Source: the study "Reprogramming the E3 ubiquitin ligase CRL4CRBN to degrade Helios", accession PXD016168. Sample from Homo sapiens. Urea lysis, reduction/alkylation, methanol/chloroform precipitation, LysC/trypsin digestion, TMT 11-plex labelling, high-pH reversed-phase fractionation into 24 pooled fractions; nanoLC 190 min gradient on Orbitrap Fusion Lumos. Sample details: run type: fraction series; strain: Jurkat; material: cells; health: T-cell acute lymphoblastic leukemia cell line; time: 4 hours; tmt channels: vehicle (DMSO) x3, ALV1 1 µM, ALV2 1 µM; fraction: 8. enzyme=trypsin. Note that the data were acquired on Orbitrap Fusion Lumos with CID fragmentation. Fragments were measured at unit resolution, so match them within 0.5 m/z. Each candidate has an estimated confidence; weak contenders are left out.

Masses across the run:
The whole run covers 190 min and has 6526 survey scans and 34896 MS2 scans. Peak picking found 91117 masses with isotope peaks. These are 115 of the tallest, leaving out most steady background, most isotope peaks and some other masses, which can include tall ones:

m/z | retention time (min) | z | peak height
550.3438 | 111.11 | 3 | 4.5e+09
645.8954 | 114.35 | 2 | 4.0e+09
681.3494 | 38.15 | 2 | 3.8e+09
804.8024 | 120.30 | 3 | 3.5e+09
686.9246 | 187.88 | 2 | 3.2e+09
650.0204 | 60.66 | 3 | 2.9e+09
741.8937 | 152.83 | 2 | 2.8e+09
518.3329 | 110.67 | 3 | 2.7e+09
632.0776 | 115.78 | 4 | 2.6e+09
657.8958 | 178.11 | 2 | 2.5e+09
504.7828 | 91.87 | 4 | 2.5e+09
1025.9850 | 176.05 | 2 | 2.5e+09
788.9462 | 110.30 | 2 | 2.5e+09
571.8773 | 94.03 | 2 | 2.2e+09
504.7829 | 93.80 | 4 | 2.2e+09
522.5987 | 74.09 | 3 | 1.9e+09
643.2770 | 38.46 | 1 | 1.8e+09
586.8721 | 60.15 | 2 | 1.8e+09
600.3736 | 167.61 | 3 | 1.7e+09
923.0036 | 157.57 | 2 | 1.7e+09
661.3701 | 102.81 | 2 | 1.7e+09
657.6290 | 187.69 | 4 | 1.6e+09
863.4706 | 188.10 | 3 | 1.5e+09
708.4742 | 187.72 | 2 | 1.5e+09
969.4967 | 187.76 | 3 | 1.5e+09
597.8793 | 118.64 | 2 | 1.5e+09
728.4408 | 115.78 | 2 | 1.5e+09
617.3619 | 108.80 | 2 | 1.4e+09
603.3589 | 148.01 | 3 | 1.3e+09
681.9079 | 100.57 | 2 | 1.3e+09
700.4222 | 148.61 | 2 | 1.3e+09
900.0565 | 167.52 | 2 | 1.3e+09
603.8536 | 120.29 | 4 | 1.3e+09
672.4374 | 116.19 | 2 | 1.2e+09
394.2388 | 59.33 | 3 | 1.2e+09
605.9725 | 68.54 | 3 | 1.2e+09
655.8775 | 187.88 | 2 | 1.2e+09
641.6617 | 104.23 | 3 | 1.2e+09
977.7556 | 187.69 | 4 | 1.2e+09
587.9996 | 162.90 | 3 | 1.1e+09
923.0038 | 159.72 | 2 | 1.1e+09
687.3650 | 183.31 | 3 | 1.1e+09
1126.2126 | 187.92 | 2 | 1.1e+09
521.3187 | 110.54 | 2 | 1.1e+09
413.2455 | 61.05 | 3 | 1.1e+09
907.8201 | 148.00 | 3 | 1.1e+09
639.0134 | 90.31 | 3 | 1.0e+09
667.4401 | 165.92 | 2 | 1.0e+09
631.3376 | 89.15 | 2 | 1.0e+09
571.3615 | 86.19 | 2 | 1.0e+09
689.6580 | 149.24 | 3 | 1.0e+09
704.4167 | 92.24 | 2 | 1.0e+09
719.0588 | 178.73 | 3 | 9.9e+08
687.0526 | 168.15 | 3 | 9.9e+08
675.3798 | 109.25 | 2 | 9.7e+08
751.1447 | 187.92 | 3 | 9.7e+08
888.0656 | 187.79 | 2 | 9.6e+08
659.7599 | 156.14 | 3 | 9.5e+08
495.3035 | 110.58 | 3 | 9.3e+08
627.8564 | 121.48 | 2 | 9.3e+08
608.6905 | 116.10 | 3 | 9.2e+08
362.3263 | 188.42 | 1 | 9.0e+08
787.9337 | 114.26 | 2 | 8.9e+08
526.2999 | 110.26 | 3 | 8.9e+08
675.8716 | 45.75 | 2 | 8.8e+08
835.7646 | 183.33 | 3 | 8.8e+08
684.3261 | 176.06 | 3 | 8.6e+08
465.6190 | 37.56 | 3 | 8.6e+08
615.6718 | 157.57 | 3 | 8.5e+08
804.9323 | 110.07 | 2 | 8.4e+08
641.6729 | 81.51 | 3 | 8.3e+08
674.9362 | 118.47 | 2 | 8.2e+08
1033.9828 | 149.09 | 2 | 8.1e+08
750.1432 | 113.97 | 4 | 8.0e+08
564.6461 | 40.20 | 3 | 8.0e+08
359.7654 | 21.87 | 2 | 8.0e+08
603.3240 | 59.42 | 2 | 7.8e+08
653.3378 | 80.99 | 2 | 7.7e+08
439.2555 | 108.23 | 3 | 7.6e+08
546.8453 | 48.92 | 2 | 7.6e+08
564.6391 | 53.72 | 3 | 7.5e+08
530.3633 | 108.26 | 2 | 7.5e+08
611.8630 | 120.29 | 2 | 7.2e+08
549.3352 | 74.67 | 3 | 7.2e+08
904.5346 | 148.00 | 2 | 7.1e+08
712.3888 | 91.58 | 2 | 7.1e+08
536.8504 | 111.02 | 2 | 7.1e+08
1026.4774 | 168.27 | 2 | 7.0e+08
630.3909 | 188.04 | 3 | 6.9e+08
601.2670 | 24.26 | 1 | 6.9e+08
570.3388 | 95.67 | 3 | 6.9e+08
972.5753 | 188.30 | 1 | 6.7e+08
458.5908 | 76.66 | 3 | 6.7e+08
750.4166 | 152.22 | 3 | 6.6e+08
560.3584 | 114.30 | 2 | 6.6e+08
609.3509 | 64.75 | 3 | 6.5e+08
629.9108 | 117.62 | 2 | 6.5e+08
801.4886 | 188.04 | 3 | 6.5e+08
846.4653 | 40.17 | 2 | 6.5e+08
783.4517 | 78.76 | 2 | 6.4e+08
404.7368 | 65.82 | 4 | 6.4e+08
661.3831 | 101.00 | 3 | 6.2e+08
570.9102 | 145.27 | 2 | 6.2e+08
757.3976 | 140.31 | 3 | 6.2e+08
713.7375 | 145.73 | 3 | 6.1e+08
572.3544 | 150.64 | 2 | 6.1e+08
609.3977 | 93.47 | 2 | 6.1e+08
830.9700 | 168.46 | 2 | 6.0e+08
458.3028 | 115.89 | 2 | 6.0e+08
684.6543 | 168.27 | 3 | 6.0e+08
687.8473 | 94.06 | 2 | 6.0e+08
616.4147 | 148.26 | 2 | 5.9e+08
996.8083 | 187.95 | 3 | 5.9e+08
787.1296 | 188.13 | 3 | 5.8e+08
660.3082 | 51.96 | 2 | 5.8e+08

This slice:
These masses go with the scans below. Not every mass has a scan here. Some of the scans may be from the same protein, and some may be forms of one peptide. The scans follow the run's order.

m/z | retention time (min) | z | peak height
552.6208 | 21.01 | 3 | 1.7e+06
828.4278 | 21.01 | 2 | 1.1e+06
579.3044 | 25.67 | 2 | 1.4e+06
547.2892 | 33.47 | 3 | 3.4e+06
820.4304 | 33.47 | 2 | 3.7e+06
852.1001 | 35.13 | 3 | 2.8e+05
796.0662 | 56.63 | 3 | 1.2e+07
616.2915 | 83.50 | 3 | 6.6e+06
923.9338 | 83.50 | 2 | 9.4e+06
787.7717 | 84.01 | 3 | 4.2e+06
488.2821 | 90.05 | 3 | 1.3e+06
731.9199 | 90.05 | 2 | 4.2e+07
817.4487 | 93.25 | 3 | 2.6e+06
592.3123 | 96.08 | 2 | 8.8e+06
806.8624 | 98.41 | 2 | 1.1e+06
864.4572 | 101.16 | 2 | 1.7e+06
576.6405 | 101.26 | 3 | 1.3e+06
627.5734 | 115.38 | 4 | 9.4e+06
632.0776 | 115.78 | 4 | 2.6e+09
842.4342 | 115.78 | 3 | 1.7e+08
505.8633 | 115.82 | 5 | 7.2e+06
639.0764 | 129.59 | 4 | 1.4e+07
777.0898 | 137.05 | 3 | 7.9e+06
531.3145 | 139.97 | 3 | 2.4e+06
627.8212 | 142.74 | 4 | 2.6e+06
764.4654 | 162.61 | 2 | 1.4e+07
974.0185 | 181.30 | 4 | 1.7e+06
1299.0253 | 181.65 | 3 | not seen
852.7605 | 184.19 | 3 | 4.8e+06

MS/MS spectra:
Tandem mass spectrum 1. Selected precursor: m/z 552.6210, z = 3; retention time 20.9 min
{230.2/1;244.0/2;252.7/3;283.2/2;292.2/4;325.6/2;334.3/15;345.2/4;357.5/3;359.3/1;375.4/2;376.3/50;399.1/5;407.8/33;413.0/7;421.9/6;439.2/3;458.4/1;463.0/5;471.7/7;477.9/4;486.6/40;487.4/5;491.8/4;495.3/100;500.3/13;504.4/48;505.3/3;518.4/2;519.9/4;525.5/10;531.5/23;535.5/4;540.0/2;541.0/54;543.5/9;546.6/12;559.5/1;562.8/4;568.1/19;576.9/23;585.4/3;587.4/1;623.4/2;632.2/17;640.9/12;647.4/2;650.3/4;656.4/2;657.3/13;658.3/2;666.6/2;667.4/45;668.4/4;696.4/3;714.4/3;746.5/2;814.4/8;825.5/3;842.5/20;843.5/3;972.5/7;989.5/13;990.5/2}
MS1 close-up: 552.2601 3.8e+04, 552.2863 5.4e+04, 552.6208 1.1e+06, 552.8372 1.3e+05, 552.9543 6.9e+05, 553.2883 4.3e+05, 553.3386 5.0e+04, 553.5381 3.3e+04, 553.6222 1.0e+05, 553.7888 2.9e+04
Fragment matches: y2²⁺ 252.7; y3²⁺ 334.3; b1 345.2; y1 376.3; y4²⁺ 407.8; b6²⁺ 421.9; y5²⁺ 471.7; b7²⁺ 495.3; y6²⁺ 500.3; y2 504.4; y2 iso1 505.3; prec-H2O³⁺ 546.6; b8²⁺ 576.9; b9²⁺ 640.9; y3-NH3 650.3; b4 657.3; b4 iso1 658.3; y3 667.4; y3 iso1 668.4; b5-H2O 696.4; b5 714.4; y4 814.4; b6-NH3 825.5; b6 842.5; b6 iso1 843.5; b7-NH3 972.5; b7 989.5; b7 iso1 990.5
Best hit: [TMT6plex]-DPTNGQM[Oxidation]YQK[TMT6plex] (confidence 0.99)
From: Ubiquitin conjugation factor E4 A (UBE4A, Q14139)

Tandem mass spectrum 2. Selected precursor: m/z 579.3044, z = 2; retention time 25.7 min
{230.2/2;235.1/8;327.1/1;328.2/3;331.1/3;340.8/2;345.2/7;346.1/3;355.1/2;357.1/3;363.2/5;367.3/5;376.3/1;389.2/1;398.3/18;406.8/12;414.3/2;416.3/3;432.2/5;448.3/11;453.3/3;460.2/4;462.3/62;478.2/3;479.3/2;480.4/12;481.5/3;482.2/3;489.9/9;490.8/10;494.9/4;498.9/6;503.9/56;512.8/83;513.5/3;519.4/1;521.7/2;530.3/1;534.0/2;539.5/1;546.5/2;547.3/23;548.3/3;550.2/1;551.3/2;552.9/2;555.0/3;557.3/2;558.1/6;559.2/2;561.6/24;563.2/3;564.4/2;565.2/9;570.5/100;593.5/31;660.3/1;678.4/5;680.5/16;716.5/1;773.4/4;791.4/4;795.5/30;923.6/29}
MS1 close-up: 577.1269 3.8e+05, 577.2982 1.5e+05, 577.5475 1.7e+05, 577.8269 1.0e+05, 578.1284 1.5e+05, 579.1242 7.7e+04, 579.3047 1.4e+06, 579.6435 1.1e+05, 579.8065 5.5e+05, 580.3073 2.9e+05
Fragment matches: y2 235.1; y3-H2O 345.2; y3 363.2; b1 367.3; b5²⁺ 398.3; y4-H2O 460.2; b2-H2O or b6²⁺ 462.3; y4 478.2; b2 480.4; b2 iso1 481.5; b7²⁺ 512.8; y5-H2O 547.3; y5 565.2; prec-H2O²⁺ 570.5; b3 593.5; y6 678.4; b4 680.5; y7-H2O 773.4; y7 791.4; b5 795.5; b6 923.6
Best hit: [TMT6plex]-HLLSDQTD (confidence 0.99)
From: Ubiquitin conjugation factor E4 A (UBE4A, Q14139)

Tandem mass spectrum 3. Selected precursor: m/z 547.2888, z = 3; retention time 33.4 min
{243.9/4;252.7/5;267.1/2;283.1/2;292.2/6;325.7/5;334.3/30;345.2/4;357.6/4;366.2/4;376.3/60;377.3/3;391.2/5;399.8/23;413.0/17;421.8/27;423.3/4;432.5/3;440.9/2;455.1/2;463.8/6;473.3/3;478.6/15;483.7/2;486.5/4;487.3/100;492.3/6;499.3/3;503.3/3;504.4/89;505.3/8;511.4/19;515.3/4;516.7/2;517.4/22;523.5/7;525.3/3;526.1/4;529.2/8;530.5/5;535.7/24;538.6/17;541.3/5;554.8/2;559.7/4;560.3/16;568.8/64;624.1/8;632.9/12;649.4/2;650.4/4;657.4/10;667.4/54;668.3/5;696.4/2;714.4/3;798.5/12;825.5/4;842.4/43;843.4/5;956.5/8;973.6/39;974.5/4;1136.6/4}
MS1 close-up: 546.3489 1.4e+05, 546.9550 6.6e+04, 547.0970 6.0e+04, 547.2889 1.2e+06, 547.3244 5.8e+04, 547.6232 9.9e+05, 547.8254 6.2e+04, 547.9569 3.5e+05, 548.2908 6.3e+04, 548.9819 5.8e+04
Compared with scan 1, this peptide measures about 16.00 Da lighter. The peaks in common include that scan's b5, b6, b6²⁺, y1, y2, y2²⁺, y3 and y3²⁺. Moved by the same mass, divided by the ion's charge: that scan's b7 to 973.6, b7²⁺ to 487.3, b8²⁺ to 568.8, b9²⁺ to 632.9, y4 to 798.5.
Fragment matches: y2²⁺ 252.7; y3²⁺ 334.3; b1 345.2; y1 376.3; y1 iso1 377.3; y4²⁺ 399.8; b6-H2O²⁺ 413.0; b6²⁺ 421.8; y5²⁺ 463.8; b7-H2O²⁺ 478.6; b7²⁺ 487.3; y6²⁺ 492.3; y2 504.4; y2 iso1 505.3; a3 515.3; b3-H2O 525.3; b8²⁺ 568.8; b9²⁺ 632.9; y3-H2O 649.4; y3-NH3 650.4; b4 657.4; y3 667.4; y3 iso1 668.3; b5-H2O 696.4; b5 714.4; y4 798.5; b6 842.4; b6 iso1 843.4; b7-NH3 956.5; b7 973.6; b7 iso1 974.5; b8 1136.6
Best hit: [TMT6plex]-DPTNGQMYQK[TMT6plex] (confidence 0.99)
From: Ubiquitin conjugation factor E4 A (UBE4A, Q14139)

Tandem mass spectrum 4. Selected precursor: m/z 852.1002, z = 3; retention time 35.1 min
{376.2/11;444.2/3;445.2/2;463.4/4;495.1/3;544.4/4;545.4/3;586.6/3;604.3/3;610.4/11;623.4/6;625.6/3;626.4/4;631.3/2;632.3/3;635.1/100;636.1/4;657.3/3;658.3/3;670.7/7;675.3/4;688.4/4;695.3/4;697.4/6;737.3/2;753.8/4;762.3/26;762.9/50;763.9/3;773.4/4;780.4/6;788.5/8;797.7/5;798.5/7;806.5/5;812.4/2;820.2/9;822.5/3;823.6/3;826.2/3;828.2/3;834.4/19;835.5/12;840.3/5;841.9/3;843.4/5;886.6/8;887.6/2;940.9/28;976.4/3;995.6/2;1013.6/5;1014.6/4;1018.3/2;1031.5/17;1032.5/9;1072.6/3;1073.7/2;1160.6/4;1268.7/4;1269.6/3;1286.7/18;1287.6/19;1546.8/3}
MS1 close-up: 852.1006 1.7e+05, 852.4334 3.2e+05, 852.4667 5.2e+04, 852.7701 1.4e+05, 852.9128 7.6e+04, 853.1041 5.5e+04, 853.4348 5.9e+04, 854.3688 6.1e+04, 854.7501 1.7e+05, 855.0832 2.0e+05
Fragment matches: y1 376.2; b6 604.3; y11²⁺ or b14-H2O²⁺ 635.1; b7-H2O 657.3; b7 675.3; y5 688.4; y14²⁺ 762.3; y7 886.6; y7 iso1 887.6; y18²⁺ 940.9; b11 1031.5; b11 iso1 1032.5; b14 1286.7
Best hit: AQTSTDAPTSAPSAPPSTPTPSAGK[TMT6plex] (confidence 0.90)
From: SURP and G-patch domain-containing protein 1 (SUGP1, Q8IWZ8)

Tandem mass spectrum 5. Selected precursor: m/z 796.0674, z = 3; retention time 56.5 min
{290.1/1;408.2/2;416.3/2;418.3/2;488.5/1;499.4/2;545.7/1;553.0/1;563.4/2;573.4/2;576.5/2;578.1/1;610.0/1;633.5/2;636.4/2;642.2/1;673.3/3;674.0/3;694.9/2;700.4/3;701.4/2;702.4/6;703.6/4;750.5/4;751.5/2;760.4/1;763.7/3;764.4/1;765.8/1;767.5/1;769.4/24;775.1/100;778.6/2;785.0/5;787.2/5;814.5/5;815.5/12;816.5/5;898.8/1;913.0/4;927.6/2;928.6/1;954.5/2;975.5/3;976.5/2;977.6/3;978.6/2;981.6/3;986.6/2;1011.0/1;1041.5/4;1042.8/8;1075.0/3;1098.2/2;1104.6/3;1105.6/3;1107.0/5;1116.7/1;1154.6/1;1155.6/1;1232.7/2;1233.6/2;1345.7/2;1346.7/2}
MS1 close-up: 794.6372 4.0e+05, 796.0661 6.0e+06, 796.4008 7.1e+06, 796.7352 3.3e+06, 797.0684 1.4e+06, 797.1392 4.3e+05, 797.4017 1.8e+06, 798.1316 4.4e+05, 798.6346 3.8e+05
Fragment matches: y4 563.4; b9²⁺ 673.3; y5 700.4; y5 iso1 701.4; b4 702.4; y6 814.5; b5 815.5; b5 iso1 816.5; y7 927.6; y7 iso1 928.6; b6 975.5; b6 iso1 976.5; y8 1041.5; b15²⁺ 1042.8; b7 1104.6; y9 1154.6; b8 1232.7; b9 1345.7
Best hit: [TMT6plex]-SQQEIC[Carbamidomethyl]EQLNINHM[Oxidation]IQR (confidence 0.99)
From: Ubiquitin conjugation factor E4 A (UBE4A, Q14139)

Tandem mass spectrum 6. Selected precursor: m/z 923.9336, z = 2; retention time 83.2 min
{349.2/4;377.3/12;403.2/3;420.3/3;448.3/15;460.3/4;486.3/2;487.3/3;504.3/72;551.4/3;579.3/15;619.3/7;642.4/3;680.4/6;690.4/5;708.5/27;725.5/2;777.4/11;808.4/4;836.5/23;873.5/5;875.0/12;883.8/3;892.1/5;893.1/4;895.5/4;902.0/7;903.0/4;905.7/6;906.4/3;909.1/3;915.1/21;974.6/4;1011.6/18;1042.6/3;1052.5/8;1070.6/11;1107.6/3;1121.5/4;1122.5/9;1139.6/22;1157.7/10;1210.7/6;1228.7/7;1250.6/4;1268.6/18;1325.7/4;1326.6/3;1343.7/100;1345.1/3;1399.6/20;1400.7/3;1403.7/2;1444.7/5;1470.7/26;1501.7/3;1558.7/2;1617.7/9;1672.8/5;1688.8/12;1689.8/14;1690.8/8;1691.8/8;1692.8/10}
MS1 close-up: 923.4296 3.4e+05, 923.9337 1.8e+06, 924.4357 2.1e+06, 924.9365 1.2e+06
Fragment matches: a1 349.2; b1 377.3; y5 403.2; a2 420.3; b2 448.3; y6-H2O 486.3; y6-NH3 487.3; y6 504.3; a3 551.4; b3 579.3; y7 619.3; a4 680.4; b4 708.5; y9 777.4; a5 808.4; b5 836.5; a6 895.5; prec-H2O²⁺ 915.1; y11 1011.6; a7 1042.6; b7-H2O 1052.5; b7 1070.6; y12-H2O 1121.5; y12-NH3 1122.5; y12 1139.6; b8 1157.7; b9-H2O 1210.7; b9 1228.7; y13-H2O 1250.6; y13 1268.6; b10-H2O 1325.7; b10 1343.7; y14 1399.6; y14 iso1 1400.7; b11 1444.7; y15 1470.7; b12 1501.7; b13 1558.7; b15 1672.8
Best hit: [TMT6plex]-FAMEQSFSADTGGGGR (confidence 0.99)
From: E3 ubiquitin-protein ligase UBR4 (UBR4, Q5T4S7)

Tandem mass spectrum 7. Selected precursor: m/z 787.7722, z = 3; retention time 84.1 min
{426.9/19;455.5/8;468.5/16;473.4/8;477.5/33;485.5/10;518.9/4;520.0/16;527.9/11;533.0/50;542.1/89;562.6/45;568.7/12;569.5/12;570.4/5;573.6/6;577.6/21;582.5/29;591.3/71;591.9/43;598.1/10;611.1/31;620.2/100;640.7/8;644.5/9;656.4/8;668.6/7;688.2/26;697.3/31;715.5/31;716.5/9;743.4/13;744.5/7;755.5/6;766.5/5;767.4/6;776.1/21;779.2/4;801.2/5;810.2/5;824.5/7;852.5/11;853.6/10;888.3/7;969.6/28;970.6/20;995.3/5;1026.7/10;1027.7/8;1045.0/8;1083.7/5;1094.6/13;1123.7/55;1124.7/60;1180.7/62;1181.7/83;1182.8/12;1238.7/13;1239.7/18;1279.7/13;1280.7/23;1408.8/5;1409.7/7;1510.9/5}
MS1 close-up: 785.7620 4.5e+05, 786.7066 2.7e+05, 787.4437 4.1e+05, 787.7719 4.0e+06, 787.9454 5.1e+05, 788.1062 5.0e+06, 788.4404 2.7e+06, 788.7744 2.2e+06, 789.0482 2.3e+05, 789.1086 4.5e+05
Fragment matches: b6²⁺ 426.9; b7²⁺ 477.5; y9²⁺ 485.5; b8²⁺ 542.1; y11²⁺ 562.6; y5 569.5; y5 iso1 570.4; y17³⁺ 573.6; y12²⁺ or b9²⁺ 591.3; b10-H2O²⁺ 611.1; b10²⁺ 620.2; b4 644.5; y6 656.4; b11²⁺ 668.6; b12-H2O²⁺ 688.2; b12²⁺ 697.3; b5 715.5; b5 iso1 716.5; y7 743.4; y7 iso1 744.5; y15²⁺ 755.5; b14-H2O²⁺ 801.2; b14²⁺ 810.2; b6 852.5; y9 969.6; y9 iso1 970.6; b18²⁺ 995.3; y10 1026.7; b19²⁺ 1045.0; b20²⁺ 1094.6; y11 1123.7; y12 1180.7; b9 1181.7; b9 iso1 1182.8; b10 1238.7; y13 1279.7; y14 1408.8
Best hit: [TMT6plex]-ITTVAHTEVGPGPESSPVVVR (confidence 0.99)
From: Receptor-type tyrosine-protein phosphatase S (PTPRS, Q13332)

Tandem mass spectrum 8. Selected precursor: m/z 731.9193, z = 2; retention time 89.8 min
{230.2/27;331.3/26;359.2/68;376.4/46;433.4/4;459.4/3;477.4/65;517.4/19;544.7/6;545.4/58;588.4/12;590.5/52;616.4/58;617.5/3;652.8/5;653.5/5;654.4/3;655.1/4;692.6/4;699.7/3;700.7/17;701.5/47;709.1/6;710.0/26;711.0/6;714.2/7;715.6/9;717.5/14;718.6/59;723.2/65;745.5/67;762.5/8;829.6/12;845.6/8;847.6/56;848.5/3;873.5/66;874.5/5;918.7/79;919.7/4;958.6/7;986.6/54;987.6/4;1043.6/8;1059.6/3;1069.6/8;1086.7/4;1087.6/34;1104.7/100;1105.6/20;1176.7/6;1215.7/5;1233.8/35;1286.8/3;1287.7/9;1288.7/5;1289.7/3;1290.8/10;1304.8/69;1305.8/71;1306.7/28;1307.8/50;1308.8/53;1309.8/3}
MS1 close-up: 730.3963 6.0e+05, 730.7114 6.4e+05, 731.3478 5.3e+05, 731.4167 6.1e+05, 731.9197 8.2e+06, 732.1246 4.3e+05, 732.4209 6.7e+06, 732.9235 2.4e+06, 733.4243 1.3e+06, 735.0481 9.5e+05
Fragment matches: a1 331.3; b1 359.2; y1 376.4; y2-H2O 459.4; y2 477.4; a2 517.4; b2 545.4; a3 588.4; y3 590.5; b3 616.4; b3 iso1 617.5; a4 717.5; y4 718.6; prec-H2O²⁺ 723.2; b4 745.5; y5-H2O 829.6; a5 845.6; y5 847.6; y5 iso1 848.5; b5 873.5; b5 iso1 874.5; y6 918.7; y6 iso1 919.7; a6 958.6; b6 986.6; b6 iso1 987.6; a7 1059.6; b7-H2O 1069.6; y7-H2O 1086.7; b7 1087.6; y7 1104.7; y7 iso1 1105.6
Best hit: [TMT6plex]-EWAEQLTK[TMT6plex] (confidence 0.99)
From: SURP and G-patch domain-containing protein 1 (SUGP1, Q8IWZ8)

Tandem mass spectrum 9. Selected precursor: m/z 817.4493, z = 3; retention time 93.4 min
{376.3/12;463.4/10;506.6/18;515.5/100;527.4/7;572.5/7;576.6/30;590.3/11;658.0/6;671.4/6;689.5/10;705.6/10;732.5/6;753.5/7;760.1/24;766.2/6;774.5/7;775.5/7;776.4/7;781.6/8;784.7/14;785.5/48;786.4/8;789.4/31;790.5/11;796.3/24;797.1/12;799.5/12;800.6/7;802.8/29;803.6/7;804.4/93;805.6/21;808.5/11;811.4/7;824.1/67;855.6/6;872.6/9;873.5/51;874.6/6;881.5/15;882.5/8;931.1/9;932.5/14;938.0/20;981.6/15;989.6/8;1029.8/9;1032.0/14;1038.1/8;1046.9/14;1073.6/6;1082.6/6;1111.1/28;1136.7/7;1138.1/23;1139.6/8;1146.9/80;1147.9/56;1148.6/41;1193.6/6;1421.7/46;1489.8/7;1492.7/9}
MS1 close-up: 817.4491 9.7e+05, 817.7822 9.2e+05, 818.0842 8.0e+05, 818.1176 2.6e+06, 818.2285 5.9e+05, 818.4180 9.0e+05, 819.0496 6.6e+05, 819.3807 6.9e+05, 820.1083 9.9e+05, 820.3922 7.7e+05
Fragment matches: y1 376.3; y2 463.4; y7²⁺ 515.5; b4-H2O 572.5; y3 576.6; b4 590.3; y10²⁺ 658.0; b5-H2O 671.4; b5 689.5; y12²⁺ 760.1; y5 776.4; b14²⁺ 789.4; b6 804.4; b6 iso1 805.6; y14²⁺ 824.1; y6-H2O 855.6; y15-H2O²⁺ 872.6; y6 873.5; y6 iso1 874.6; y15²⁺ 881.5; y16²⁺ 931.1; b8 932.5; b17²⁺ 938.0; y17²⁺ 981.6; b9 989.6; y7 or b19-NH3²⁺ 1029.8; y18²⁺ 1032.0; b19²⁺ 1038.1; y19-H2O²⁺ 1073.6; y19²⁺ 1082.6; b10 1136.7; b11 1193.6; b13 1421.7
Best hit: [TMT6plex]-GTTTVDGAGFGIDRPAELSK[TMT6plex] (confidence 0.99)
From: SURP and G-patch domain-containing protein 1 (SUGP1, Q8IWZ8)

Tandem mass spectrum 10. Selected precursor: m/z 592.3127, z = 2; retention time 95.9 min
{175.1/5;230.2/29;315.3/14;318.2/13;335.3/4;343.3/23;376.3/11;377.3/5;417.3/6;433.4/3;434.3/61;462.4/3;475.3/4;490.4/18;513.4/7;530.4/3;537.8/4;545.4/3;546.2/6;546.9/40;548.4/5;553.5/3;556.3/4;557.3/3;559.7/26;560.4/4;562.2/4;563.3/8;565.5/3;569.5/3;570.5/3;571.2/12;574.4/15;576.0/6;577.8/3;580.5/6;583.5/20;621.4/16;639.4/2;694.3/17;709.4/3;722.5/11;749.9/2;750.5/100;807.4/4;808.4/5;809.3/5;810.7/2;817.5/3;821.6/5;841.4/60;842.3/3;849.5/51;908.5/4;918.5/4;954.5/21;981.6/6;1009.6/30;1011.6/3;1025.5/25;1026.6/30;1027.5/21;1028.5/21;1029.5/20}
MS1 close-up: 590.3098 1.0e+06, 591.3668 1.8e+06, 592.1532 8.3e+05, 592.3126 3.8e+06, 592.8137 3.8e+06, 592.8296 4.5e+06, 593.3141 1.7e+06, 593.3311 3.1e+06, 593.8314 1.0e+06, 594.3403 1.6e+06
Fragment matches: y1 175.1; a1 315.3; y2-NH3 318.2; y2 335.3; b1 343.3; y3-NH3 417.3; y3 434.3; a2 462.4; b2 490.4; y4-H2O 545.4; y4-NH3 546.2; y4 563.3; prec-H2O²⁺ 583.5; b3 621.4; y5 694.3; a4 722.5; b4 750.5; a5 821.6; y6 841.4; y6 iso1 842.3; b5 849.5; b6 1009.6
Best hit: [TMT6plex]-LFMEVC[Carbamidomethyl]R (confidence 0.99)
From: Phospholipid-transporting ATPase IF (ATP11B, Q9Y2G3)

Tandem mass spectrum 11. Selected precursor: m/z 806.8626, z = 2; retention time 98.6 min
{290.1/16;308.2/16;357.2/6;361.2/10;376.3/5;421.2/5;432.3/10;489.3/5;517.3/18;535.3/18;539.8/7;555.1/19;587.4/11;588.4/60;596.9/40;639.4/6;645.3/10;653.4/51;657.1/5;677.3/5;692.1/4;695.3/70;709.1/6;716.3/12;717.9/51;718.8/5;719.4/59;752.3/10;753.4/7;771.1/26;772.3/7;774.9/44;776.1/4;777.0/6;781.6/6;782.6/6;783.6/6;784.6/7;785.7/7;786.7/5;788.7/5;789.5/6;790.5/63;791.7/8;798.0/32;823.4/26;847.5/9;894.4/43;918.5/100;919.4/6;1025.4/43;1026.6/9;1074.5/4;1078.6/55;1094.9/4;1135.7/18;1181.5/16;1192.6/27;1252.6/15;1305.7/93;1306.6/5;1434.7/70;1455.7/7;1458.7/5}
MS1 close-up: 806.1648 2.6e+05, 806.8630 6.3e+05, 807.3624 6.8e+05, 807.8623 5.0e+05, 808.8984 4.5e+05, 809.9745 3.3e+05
Fragment matches: y2-H2O 290.1; y2 308.2; b1 361.2; y3 421.2; b2 432.3; b3 489.3; y5-H2O 517.3; y5 535.3; b4 588.4; y6-H2O 677.3; y6 695.3; b5 719.4; b6 790.5; prec-H2O²⁺ 798.0; y7 823.4; y8 894.4; b7 918.5; b7 iso1 919.4; y9 1025.4; y9 iso1 1026.6; b8 1078.6; b9 1135.7; y11 1181.5; b10 1192.6; y12 1252.6; b11 1305.7; b11 iso1 1306.6; b12 1434.7
Best hit: [TMT6plex]-MAGVMAQC[Carbamidomethyl]GGLEC[Carbamidomethyl] (confidence 0.99)
From: E3 ubiquitin-protein ligase UBR4 (UBR4, Q5T4S7)

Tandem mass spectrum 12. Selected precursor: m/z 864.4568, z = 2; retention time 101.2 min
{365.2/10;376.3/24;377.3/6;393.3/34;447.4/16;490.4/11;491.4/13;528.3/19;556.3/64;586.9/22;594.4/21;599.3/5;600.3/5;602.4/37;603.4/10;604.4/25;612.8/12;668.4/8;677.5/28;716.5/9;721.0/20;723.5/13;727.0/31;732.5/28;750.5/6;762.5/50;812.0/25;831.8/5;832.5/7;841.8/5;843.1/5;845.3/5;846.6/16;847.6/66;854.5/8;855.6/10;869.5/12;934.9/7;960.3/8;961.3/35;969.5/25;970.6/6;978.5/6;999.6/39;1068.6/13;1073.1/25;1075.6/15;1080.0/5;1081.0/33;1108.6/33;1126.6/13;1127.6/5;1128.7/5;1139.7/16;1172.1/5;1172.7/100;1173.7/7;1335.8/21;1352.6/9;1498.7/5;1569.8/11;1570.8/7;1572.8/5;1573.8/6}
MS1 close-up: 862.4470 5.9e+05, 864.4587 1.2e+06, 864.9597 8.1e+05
Fragment matches: a1 365.2; y1 376.3; y1 iso1 377.3; b1 393.3; a2 528.3; b2 556.3; y8²⁺ 586.9; y3 602.4; y3 iso1 603.4; y9²⁺ 668.4; y4 716.5; b4-H2O 732.5; b4 750.5; y5-NH3 846.6; prec-H2O²⁺ 855.6; y6 978.5; y7 1075.6; b7-H2O 1108.6; b7 1126.6; b7 iso1 1127.6; y8 1172.7; y8 iso1 1173.7; y9 1335.8; b9 1352.6
Best hit: [TMT6plex]-YYPPDFNPEK[TMT6plex] (confidence 0.99)
From: Probable splicing factor YJU2B (YJU2B, P13994)

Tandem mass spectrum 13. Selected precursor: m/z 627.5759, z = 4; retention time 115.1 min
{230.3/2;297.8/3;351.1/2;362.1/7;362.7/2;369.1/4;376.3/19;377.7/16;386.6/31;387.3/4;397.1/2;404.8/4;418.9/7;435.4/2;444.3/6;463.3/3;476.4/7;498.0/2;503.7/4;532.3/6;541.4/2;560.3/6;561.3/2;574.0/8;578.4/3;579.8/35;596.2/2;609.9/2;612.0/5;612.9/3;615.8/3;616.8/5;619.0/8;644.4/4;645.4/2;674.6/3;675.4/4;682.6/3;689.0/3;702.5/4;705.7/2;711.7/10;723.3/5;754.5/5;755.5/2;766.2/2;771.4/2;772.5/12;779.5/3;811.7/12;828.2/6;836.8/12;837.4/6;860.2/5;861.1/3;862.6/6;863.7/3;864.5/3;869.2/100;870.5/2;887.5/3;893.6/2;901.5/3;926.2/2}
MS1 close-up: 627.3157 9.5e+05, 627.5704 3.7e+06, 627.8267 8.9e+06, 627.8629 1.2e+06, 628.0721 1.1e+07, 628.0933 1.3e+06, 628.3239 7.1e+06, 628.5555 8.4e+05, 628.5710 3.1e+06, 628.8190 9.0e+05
Fragment matches: none made
Best hit: none found

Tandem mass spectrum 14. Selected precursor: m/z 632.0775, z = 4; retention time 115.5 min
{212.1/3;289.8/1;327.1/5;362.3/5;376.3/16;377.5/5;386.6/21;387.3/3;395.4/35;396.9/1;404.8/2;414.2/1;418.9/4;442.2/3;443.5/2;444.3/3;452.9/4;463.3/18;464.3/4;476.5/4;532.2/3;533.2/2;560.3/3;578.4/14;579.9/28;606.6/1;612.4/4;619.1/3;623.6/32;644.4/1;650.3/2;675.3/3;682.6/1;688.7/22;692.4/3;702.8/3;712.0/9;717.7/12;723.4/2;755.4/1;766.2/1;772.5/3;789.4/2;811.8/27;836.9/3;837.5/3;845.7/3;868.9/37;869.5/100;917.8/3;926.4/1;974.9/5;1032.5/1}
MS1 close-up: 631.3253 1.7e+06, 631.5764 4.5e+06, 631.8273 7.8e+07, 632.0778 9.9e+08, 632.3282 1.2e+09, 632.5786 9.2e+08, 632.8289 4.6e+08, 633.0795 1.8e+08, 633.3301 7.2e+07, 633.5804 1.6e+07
Fragment matches: b4²⁺ 362.3; y1 376.3; y5²⁺ 395.4; b5²⁺ 418.9; y6²⁺ 452.9; y2 463.3; y2 iso1 464.3; b6²⁺ 476.5; y3-H2O 560.3; y3 578.4; b12³⁺ 579.9; b15³⁺ 688.7; y4 692.4; b16³⁺ 717.7; b4 723.4; y5-NH3 772.5; y5 789.4; b11²⁺ 811.8; y12²⁺ 845.7; b12²⁺ 868.9; b13²⁺ 917.8
Best hit: [TMT6plex]-HLNEIDLFHC[Carbamidomethyl]IDPNDSK[TMT6plex] (confidence 0.99)
From: Prostaglandin E synthase 3 (PTGES3, Q15185)

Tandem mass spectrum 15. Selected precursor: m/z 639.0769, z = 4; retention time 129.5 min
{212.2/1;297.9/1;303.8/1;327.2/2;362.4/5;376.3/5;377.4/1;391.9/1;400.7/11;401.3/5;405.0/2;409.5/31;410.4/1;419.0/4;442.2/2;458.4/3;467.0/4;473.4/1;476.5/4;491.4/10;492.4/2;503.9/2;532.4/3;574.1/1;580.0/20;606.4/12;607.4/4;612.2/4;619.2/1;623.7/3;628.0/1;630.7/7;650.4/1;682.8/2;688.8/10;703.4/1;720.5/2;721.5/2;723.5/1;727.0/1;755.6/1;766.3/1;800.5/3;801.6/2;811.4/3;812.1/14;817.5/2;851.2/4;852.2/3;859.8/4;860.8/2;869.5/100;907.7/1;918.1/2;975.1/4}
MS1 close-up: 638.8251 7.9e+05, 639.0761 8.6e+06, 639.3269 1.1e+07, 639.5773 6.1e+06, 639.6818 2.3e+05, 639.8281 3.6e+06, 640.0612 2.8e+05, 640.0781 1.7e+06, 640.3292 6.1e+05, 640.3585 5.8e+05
Compared with scan 14, the neutral mass is about 28.00 Da heavier. The peaks in common include that scan's b4²⁺, b5²⁺, b6²⁺, b11²⁺, b12³⁺, b15³⁺ and y1. Shifted by that mass, divided by the ion's charge: scan 14's y2 to 491.4, y4 to 720.5, y5²⁺ to 409.5, y6²⁺ to 467.0.
Fragment matches: b4²⁺ 362.4; y1 376.3; y1 iso1 377.4; y5²⁺ 409.5; b5²⁺ 419.0; y6²⁺ 467.0; b6²⁺ 476.5; y2 491.4; y2 iso1 492.4; b12³⁺ 580.0; y3 or b8²⁺ 606.4; b15³⁺ 688.8; y4 720.5; y5-NH3 800.5; y5-NH3 iso1 801.6; b11²⁺ 811.4
Best hit: [TMT6plex]-HLNEIDLFHC[Carbamidomethyl]IDPNDS[Formyl]K[TMT6plex] (confidence 0.90)
From: Prostaglandin E synthase 3 (PTGES3, Q15185)

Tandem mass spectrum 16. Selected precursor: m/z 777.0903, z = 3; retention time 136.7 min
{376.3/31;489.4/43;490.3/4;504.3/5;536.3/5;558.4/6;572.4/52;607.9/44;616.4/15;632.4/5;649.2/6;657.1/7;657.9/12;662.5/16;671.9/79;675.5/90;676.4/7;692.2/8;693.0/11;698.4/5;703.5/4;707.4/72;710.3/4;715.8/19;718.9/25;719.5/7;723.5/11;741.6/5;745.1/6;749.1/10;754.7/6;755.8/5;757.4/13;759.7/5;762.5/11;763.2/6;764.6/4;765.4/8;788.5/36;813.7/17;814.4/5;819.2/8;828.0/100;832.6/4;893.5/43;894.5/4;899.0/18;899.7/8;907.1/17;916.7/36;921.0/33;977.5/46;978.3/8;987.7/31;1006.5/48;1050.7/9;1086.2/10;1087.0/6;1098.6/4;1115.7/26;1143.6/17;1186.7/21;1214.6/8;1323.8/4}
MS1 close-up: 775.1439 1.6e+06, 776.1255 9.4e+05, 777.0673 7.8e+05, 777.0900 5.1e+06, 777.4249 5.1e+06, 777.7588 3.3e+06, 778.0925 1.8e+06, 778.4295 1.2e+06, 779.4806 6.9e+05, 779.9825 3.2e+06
Fragment matches: y1 376.3; y2 489.4; y7²⁺ 558.4; b7²⁺ 572.4; b8²⁺ 607.9; b3-H2O 632.4; y9²⁺ 662.5; b9²⁺ 671.9; y3 675.5; y3 iso1 676.4; b10-H2O²⁺ 698.4; b10²⁺ 707.4; y10²⁺ 718.9; b11-H2O²⁺ 762.5; y4 788.5; b12-H2O²⁺ 819.2; b12²⁺ 828.0; b5 893.5; b5 iso1 894.5; y5 916.7; b13²⁺ or y13²⁺ 921.0; b14²⁺ 977.5; y6 987.7; b6 1006.5; y7 1115.7; b7 1143.6; y8 1186.7; b8 1214.6; y9 1323.8
Best hit: [TMT6plex]-PYC[Carbamidomethyl]NEIHAQAQLWLK[TMT6plex] (confidence 0.99)
From: E3 ubiquitin-protein ligase UBR4 (UBR4, Q5T4S7)

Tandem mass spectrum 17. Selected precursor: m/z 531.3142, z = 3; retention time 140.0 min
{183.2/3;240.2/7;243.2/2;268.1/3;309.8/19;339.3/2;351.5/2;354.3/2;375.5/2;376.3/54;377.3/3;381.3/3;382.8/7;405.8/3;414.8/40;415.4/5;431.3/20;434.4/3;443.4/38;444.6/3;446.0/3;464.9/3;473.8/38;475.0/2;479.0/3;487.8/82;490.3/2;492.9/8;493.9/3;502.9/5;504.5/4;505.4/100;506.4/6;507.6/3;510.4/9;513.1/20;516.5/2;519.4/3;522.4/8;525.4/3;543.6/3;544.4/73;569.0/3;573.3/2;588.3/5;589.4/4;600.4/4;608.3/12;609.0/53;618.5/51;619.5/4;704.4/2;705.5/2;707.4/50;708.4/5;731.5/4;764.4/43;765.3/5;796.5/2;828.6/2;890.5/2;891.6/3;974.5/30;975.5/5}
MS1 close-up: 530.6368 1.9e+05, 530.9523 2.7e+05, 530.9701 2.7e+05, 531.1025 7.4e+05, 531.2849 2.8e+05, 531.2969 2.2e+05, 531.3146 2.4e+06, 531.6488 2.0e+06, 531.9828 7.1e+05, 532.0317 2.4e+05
Fragment matches: y3²⁺ 309.8; y1 376.3; y1 iso1 377.3; b5²⁺ 382.8; y5²⁺ 414.8; b6²⁺ 431.3; y6²⁺ 443.4; b7²⁺ 487.8; y7²⁺ 492.9; y2 505.4; y2 iso1 506.4; b8²⁺ 544.4; b3 608.3; b9²⁺ 609.0; y3 618.5; y3 iso1 619.5; b4 707.4; b4 iso1 708.4; y4 731.5; b5 764.4; b5 iso1 765.3; y5 828.6; b7 974.5; b7 iso1 975.5
Best hit: [TMT6plex]-C[Carbamidomethyl]FAVGPIIEK[TMT6plex] (confidence 0.99)
From: E3 ubiquitin-protein ligase UBR4 (UBR4, Q5T4S7)

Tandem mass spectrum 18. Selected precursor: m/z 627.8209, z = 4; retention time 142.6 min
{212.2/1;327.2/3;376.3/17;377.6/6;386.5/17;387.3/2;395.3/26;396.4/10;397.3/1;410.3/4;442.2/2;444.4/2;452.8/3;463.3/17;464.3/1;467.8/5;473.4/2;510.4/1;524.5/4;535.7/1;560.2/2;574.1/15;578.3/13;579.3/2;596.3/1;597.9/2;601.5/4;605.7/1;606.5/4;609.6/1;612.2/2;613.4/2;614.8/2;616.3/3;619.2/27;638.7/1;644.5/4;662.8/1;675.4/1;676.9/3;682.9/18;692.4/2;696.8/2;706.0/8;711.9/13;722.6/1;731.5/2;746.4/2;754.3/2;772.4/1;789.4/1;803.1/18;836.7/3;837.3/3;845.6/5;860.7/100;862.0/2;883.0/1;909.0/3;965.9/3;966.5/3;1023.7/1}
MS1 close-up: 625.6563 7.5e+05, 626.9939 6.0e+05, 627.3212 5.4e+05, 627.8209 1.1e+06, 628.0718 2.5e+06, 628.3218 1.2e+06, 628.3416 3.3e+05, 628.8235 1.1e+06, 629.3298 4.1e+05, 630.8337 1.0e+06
Compared with scan 14, this peptide measures about 17.03 Da lighter. The peaks in common include scan 14's y1, y2, y3, y4, y5²⁺, y6²⁺ and y12²⁺. Shifted by that mass, divided by the ion's charge: scan 14's b5²⁺ to 410.3, b6²⁺ to 467.8, b11²⁺ to 803.1, b12²⁺ to 860.7, b12³⁺ to 574.1.
Fragment matches: y1 376.3; y5²⁺ 395.3; b5²⁺ 410.3; y6²⁺ 452.8; y2 463.3; y2 iso1 464.3; b6²⁺ 467.8; b7²⁺ 524.5; b12³⁺ 574.1; y3 578.3; y3 iso1 579.3; b15³⁺ 682.9; y4 692.4; b16³⁺ 711.9; b11²⁺ 803.1; y12²⁺ 845.6; b12²⁺ 860.7; b13²⁺ 909.0; b14²⁺ 965.9
Best hit: [TMT6plex]-HLN[Ammonia-loss]EIDLFHC[Carbamidomethyl]IDPNDSK[TMT6plex] (confidence 0.70) or none of these (confidence 0.30)
From: Prostaglandin E synthase 3 (PTGES3, Q15185), if the peptide is right

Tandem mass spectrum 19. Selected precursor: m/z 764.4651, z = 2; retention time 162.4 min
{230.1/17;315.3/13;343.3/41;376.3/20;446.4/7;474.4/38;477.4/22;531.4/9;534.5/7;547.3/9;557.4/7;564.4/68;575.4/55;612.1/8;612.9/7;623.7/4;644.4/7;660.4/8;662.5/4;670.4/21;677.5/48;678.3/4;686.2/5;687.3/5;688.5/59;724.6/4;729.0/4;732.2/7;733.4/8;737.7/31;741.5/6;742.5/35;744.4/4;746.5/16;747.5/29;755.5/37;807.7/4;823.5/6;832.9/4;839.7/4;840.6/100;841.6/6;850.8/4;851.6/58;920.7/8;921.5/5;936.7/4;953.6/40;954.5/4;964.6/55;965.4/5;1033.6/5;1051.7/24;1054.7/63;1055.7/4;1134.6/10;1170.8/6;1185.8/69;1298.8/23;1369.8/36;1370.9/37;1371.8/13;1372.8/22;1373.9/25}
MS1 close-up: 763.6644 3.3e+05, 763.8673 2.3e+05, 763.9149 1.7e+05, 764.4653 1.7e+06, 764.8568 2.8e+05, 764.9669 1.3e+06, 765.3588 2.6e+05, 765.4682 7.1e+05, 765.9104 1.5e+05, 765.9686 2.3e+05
Fragment matches: a1 315.3; b1 343.3; y1 376.3; a2 446.4; b2 474.4; y2 477.4; a3 or y3-NH3 547.3; b3-H2O 557.4; y3 564.4; b3 575.4; y4-NH3 or a4 660.4; b4-H2O 670.4; y4 677.5; b4 688.5; prec-H2O²⁺ 755.5; y5 840.6; y5 iso1 841.6; b5 851.6; y6 953.6; y6 iso1 954.5; b6 964.6; b7-H2O 1033.6; b7 1051.7; y7 1054.7; y7 iso1 1055.7; b8-H2O 1134.6; y8 1185.8
Best hit: [TMT6plex]-LMTIYLSTK[TMT6plex] (confidence 0.99)
From: Ubiquitin conjugation factor E4 A (UBE4A, Q14139)

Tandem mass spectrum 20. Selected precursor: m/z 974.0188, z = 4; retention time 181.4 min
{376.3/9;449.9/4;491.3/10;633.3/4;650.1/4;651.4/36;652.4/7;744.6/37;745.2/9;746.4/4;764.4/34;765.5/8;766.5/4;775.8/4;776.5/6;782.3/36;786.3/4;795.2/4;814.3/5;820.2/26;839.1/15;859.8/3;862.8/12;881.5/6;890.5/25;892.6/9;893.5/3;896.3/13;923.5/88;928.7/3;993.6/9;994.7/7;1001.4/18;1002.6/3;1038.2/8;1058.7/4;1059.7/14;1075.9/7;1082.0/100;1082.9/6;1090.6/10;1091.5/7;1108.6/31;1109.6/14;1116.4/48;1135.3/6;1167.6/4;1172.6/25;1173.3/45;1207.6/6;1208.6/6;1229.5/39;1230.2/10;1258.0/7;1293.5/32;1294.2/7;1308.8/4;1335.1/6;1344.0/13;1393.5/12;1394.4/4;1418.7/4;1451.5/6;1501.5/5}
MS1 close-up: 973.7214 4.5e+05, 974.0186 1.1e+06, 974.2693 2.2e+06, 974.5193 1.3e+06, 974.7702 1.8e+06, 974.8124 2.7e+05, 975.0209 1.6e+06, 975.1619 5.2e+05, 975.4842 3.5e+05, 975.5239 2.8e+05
Fragment matches: y1 376.3; b4²⁺ 449.9; y2 491.3; y3-H2O 633.3; y3 651.4; y3 iso1 652.4; y4-H2O 746.4; y4 764.4; y4 iso1 765.5; b10²⁺ 795.2; y5 892.6; y5 iso1 893.5; y6 993.6; y6 iso1 994.7; b15²⁺ 1059.7; y7-H2O 1090.6; y7 1108.6; y7 iso1 1109.6; b16²⁺ 1116.4; b17²⁺ 1172.6; y8 1207.6; y8 iso1 1208.6; b18²⁺ 1229.5; b19²⁺ 1258.0; b20²⁺ 1293.5; y9 1308.8; b21²⁺ 1344.0; b22²⁺ 1393.5; y11-H2O 1418.7; b24²⁺ 1501.5
Best hit: [TMT6plex]-LTPK[TMT6plex]PETSFEENDGNIILGATVDTQLC[Carbamidomethyl]DK[TMT6plex] (confidence 0.99)
From: Liprin-beta-1 (PPFIBP1, Q86W92)

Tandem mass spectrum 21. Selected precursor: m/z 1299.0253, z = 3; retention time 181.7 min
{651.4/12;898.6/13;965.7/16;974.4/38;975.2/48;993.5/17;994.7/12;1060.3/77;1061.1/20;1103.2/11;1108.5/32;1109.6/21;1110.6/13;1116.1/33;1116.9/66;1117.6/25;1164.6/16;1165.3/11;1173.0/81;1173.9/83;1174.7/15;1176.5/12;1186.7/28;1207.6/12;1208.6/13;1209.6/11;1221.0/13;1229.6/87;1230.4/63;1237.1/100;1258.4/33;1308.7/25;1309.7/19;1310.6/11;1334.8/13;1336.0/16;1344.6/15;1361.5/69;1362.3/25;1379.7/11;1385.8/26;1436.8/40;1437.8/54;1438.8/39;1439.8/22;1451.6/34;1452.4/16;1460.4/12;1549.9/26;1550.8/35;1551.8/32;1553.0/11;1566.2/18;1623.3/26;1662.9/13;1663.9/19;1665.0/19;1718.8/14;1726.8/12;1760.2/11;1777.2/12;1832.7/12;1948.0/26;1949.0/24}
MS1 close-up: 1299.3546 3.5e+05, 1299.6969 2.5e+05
Fragment matches: y3 651.4; b4 898.6; y16²⁺ or b13²⁺ 974.4; y6 993.5; y6 iso1 994.7; b15²⁺ 1060.3; y7 1108.5; y7 iso1 1109.6; b16²⁺ 1116.9; b17²⁺ 1173.0; y8 1207.6; b18²⁺ 1229.6; b19²⁺ 1258.4; y9 1308.7; y9 iso1 1309.7; b21²⁺ 1344.6; y10 1379.7; y23²⁺ 1385.8; y11 1436.8; b23²⁺ 1451.6; y12 1549.9; b25²⁺ 1566.2; y13 1662.9; b28²⁺ 1760.2; y16 1948.0; y16 iso1 1949.0
Best hit: [TMT6plex]-LTPK[TMT6plex]PETSFEENDGN[Deamidated]IILGATVDTQLC[Carbamidomethyl]DK[TMT6plex] at M+1 (confidence 0.45) or [TMT6plex]-LTPK[TMT6plex]PETSFEEN[Deamidated]DGNIILGATVDTQLC[Carbamidomethyl]DK[TMT6plex] at M+1 (confidence 0.40) or [TMT6plex]-LTPK[TMT6plex]PETSFEENDGNIILGATVDTQLC[Carbamidomethyl]DK[TMT6plex] at M+2 (confidence 0.05)
A deamidated peptide is hard to tell from a heavier isotope of the unmodified one.
From: Liprin-beta-1 (PPFIBP1, Q86W92)

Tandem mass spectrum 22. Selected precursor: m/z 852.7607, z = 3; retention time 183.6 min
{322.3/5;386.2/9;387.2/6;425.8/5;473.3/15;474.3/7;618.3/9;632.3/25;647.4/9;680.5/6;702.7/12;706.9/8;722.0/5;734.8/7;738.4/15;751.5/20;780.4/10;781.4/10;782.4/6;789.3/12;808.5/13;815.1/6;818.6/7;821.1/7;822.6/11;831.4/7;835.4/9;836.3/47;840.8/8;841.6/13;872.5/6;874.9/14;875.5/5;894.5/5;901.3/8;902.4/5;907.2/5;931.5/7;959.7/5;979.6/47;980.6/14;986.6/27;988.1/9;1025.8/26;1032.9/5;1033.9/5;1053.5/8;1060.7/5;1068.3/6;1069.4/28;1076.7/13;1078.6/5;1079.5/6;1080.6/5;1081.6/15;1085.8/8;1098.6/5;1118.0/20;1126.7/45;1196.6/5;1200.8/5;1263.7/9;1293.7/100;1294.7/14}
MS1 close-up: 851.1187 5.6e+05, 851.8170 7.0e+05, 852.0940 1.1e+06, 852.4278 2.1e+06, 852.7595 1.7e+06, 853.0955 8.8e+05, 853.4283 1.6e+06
Fragment matches: y2 322.3; b9²⁺ 632.3; y11²⁺ 647.4; b4 680.5; y12-H2O²⁺ 706.9; b11²⁺ 738.4; b5 751.5; b12²⁺ or y13²⁺ 789.3; y6 808.5; b14²⁺ 874.9; y15-H2O²⁺ 894.5; b15²⁺ 931.5; b7 979.6; b16²⁺ 988.1; b17²⁺ 1053.5; y9 1081.6; b18²⁺ 1118.0; b8 1126.7; y10 1196.6; b9 1263.7; y11 1293.7; y11 iso1 1294.7
Best hit: [TMT6plex]-TVSYAVEFHPDTGDIIMEFR (confidence 0.99)
From: Protein arginine N-methyltransferase 7 (PRMT7, Q9NVM4)

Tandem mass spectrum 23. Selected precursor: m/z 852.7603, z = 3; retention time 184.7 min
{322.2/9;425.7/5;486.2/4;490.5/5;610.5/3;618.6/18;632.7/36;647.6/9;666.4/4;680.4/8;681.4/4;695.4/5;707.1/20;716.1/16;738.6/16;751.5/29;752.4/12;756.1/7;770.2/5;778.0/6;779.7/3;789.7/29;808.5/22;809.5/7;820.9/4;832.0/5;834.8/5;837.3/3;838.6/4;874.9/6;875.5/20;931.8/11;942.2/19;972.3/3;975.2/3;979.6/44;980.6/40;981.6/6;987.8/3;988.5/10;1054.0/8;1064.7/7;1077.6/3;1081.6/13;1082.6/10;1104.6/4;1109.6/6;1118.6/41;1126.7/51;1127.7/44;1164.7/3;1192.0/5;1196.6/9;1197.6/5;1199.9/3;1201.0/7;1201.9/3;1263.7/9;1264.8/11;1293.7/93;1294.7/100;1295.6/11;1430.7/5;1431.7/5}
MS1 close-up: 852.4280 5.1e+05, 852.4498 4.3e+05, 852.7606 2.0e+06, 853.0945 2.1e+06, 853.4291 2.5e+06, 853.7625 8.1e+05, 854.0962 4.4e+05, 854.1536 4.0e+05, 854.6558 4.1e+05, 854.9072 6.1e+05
Same precursor as scan 22. Recurring here: that scan's b15²⁺, b17²⁺, y2, y6, y9, y10, y11 and y11²⁺.
Fragment matches: y2 322.2; b9²⁺ 632.7; y11²⁺ 647.6; b4 680.4; b4 iso1 681.4; y5 695.4; y12-H2O²⁺ 707.1; y12²⁺ 716.1; b11²⁺ 738.6; b5 751.5; b5 iso1 752.4; y13²⁺ 789.7; y6 808.5; y6 iso1 809.5; b14²⁺ 874.9; b15²⁺ 931.8; b7 979.6; y8 980.6; y8 iso1 981.6; b17²⁺ 1054.0; y9 1081.6; y9 iso1 1082.6; y19-H2O²⁺ 1104.6; b8 1126.7; b8 iso1 1127.7; y10 1196.6; y10 iso1 1197.6; b9 1263.7; y11 1293.7; y12 1430.7; y12 iso1 1431.7
Best hit: [TMT6plex]-TVSYAVEFHPDTGDIIMEFR (confidence 0.99)
From: Protein arginine N-methyltransferase 7 (PRMT7, Q9NVM4)

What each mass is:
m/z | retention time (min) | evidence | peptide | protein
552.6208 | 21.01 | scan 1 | [TMT6plex]-DPTNGQM[Oxidation]YQK[TMT6plex] | UBE4A
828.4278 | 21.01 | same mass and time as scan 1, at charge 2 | [TMT6plex]-DPTNGQM[Oxidation]YQK[TMT6plex] | UBE4A
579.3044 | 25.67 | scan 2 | [TMT6plex]-HLLSDQTD | UBE4A
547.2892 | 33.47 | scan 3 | [TMT6plex]-DPTNGQMYQK[TMT6plex] | UBE4A
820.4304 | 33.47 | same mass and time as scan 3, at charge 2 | [TMT6plex]-DPTNGQMYQK[TMT6plex] | UBE4A
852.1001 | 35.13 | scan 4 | AQTSTDAPTSAPSAPPSTPTPSAGK[TMT6plex] | SUGP1
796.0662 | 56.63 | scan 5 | [TMT6plex]-SQQEIC[Carbamidomethyl]EQLNINHM[Oxidation]IQR | UBE4A
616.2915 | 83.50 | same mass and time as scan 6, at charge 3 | [TMT6plex]-FAMEQSFSADTGGGGR | UBR4
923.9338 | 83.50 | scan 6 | [TMT6plex]-FAMEQSFSADTGGGGR | UBR4
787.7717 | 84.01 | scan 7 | [TMT6plex]-ITTVAHTEVGPGPESSPVVVR | PTPRS
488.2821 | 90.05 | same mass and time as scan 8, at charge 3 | [TMT6plex]-EWAEQLTK[TMT6plex] | SUGP1
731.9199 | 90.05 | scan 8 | [TMT6plex]-EWAEQLTK[TMT6plex] | SUGP1
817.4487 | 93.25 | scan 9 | [TMT6plex]-GTTTVDGAGFGIDRPAELSK[TMT6plex] | SUGP1
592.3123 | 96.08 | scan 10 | [TMT6plex]-LFMEVC[Carbamidomethyl]R | ATP11B
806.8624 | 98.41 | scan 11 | [TMT6plex]-MAGVMAQC[Carbamidomethyl]GGLEC[Carbamidomethyl] | UBR4
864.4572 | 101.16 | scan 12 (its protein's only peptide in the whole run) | [TMT6plex]-YYPPDFNPEK[TMT6plex] | YJU2B (rests on one peptide)
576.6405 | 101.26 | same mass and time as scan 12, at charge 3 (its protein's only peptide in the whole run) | [TMT6plex]-YYPPDFNPEK[TMT6plex] | YJU2B (rests on one peptide)
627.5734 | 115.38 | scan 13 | unknown | -
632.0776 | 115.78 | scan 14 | [TMT6plex]-HLNEIDLFHC[Carbamidomethyl]IDPNDSK[TMT6plex] | PTGES3
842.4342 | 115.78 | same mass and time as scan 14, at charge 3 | [TMT6plex]-HLNEIDLFHC[Carbamidomethyl]IDPNDSK[TMT6plex] | PTGES3
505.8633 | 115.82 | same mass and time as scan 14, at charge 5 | [TMT6plex]-HLNEIDLFHC[Carbamidomethyl]IDPNDSK[TMT6plex] | PTGES3
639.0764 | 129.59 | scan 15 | [TMT6plex]-HLNEIDLFHC[Carbamidomethyl]IDPNDS[Formyl]K[TMT6plex] | PTGES3
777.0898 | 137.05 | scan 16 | [TMT6plex]-PYC[Carbamidomethyl]NEIHAQAQLWLK[TMT6plex] | UBR4
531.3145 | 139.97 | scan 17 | [TMT6plex]-C[Carbamidomethyl]FAVGPIIEK[TMT6plex] | UBR4
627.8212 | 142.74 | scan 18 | [TMT6plex]-HLN[Ammonia-loss]EIDLFHC[Carbamidomethyl]IDPNDSK[TMT6plex] (uncertain) | PTGES3, if the peptide is right
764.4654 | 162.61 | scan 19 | [TMT6plex]-LMTIYLSTK[TMT6plex] | UBE4A
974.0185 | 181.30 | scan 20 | [TMT6plex]-LTPK[TMT6plex]PETSFEENDGNIILGATVDTQLC[Carbamidomethyl]DK[TMT6plex] | PPFIBP1
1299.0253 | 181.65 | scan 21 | [TMT6plex]-LTPK[TMT6plex]PETSFEENDGN[Deamidated]IILGATVDTQLC[Carbamidomethyl]DK[TMT6plex] at M+1 (uncertain) | PPFIBP1
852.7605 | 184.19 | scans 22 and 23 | [TMT6plex]-TVSYAVEFHPDTGDIIMEFR | PRMT7

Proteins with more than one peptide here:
- Scans 1, 2, 3, 5 and 19: 4 peptides of Ubiquitin conjugation factor E4 A (UBE4A, Q14139). These scans cover residues 74-90, 318-327, 564-572 and 1022-1029 of its 1066 residues.
- Scans 4, 8 and 9: 3 peptides of SURP and G-patch domain-containing protein 1 (SUGP1, Q8IWZ8). These scans cover residues 99-123, 510-517 and 595-614 of its 645 residues.
- Scans 6, 11, 16 and 17: 4 peptides of E3 ubiquitin-protein ligase UBR4 (UBR4, Q5T4S7). These scans cover residues 2489-2498, 4047-4061, 4475-4487 and 4968-4983 of its 5183 residues.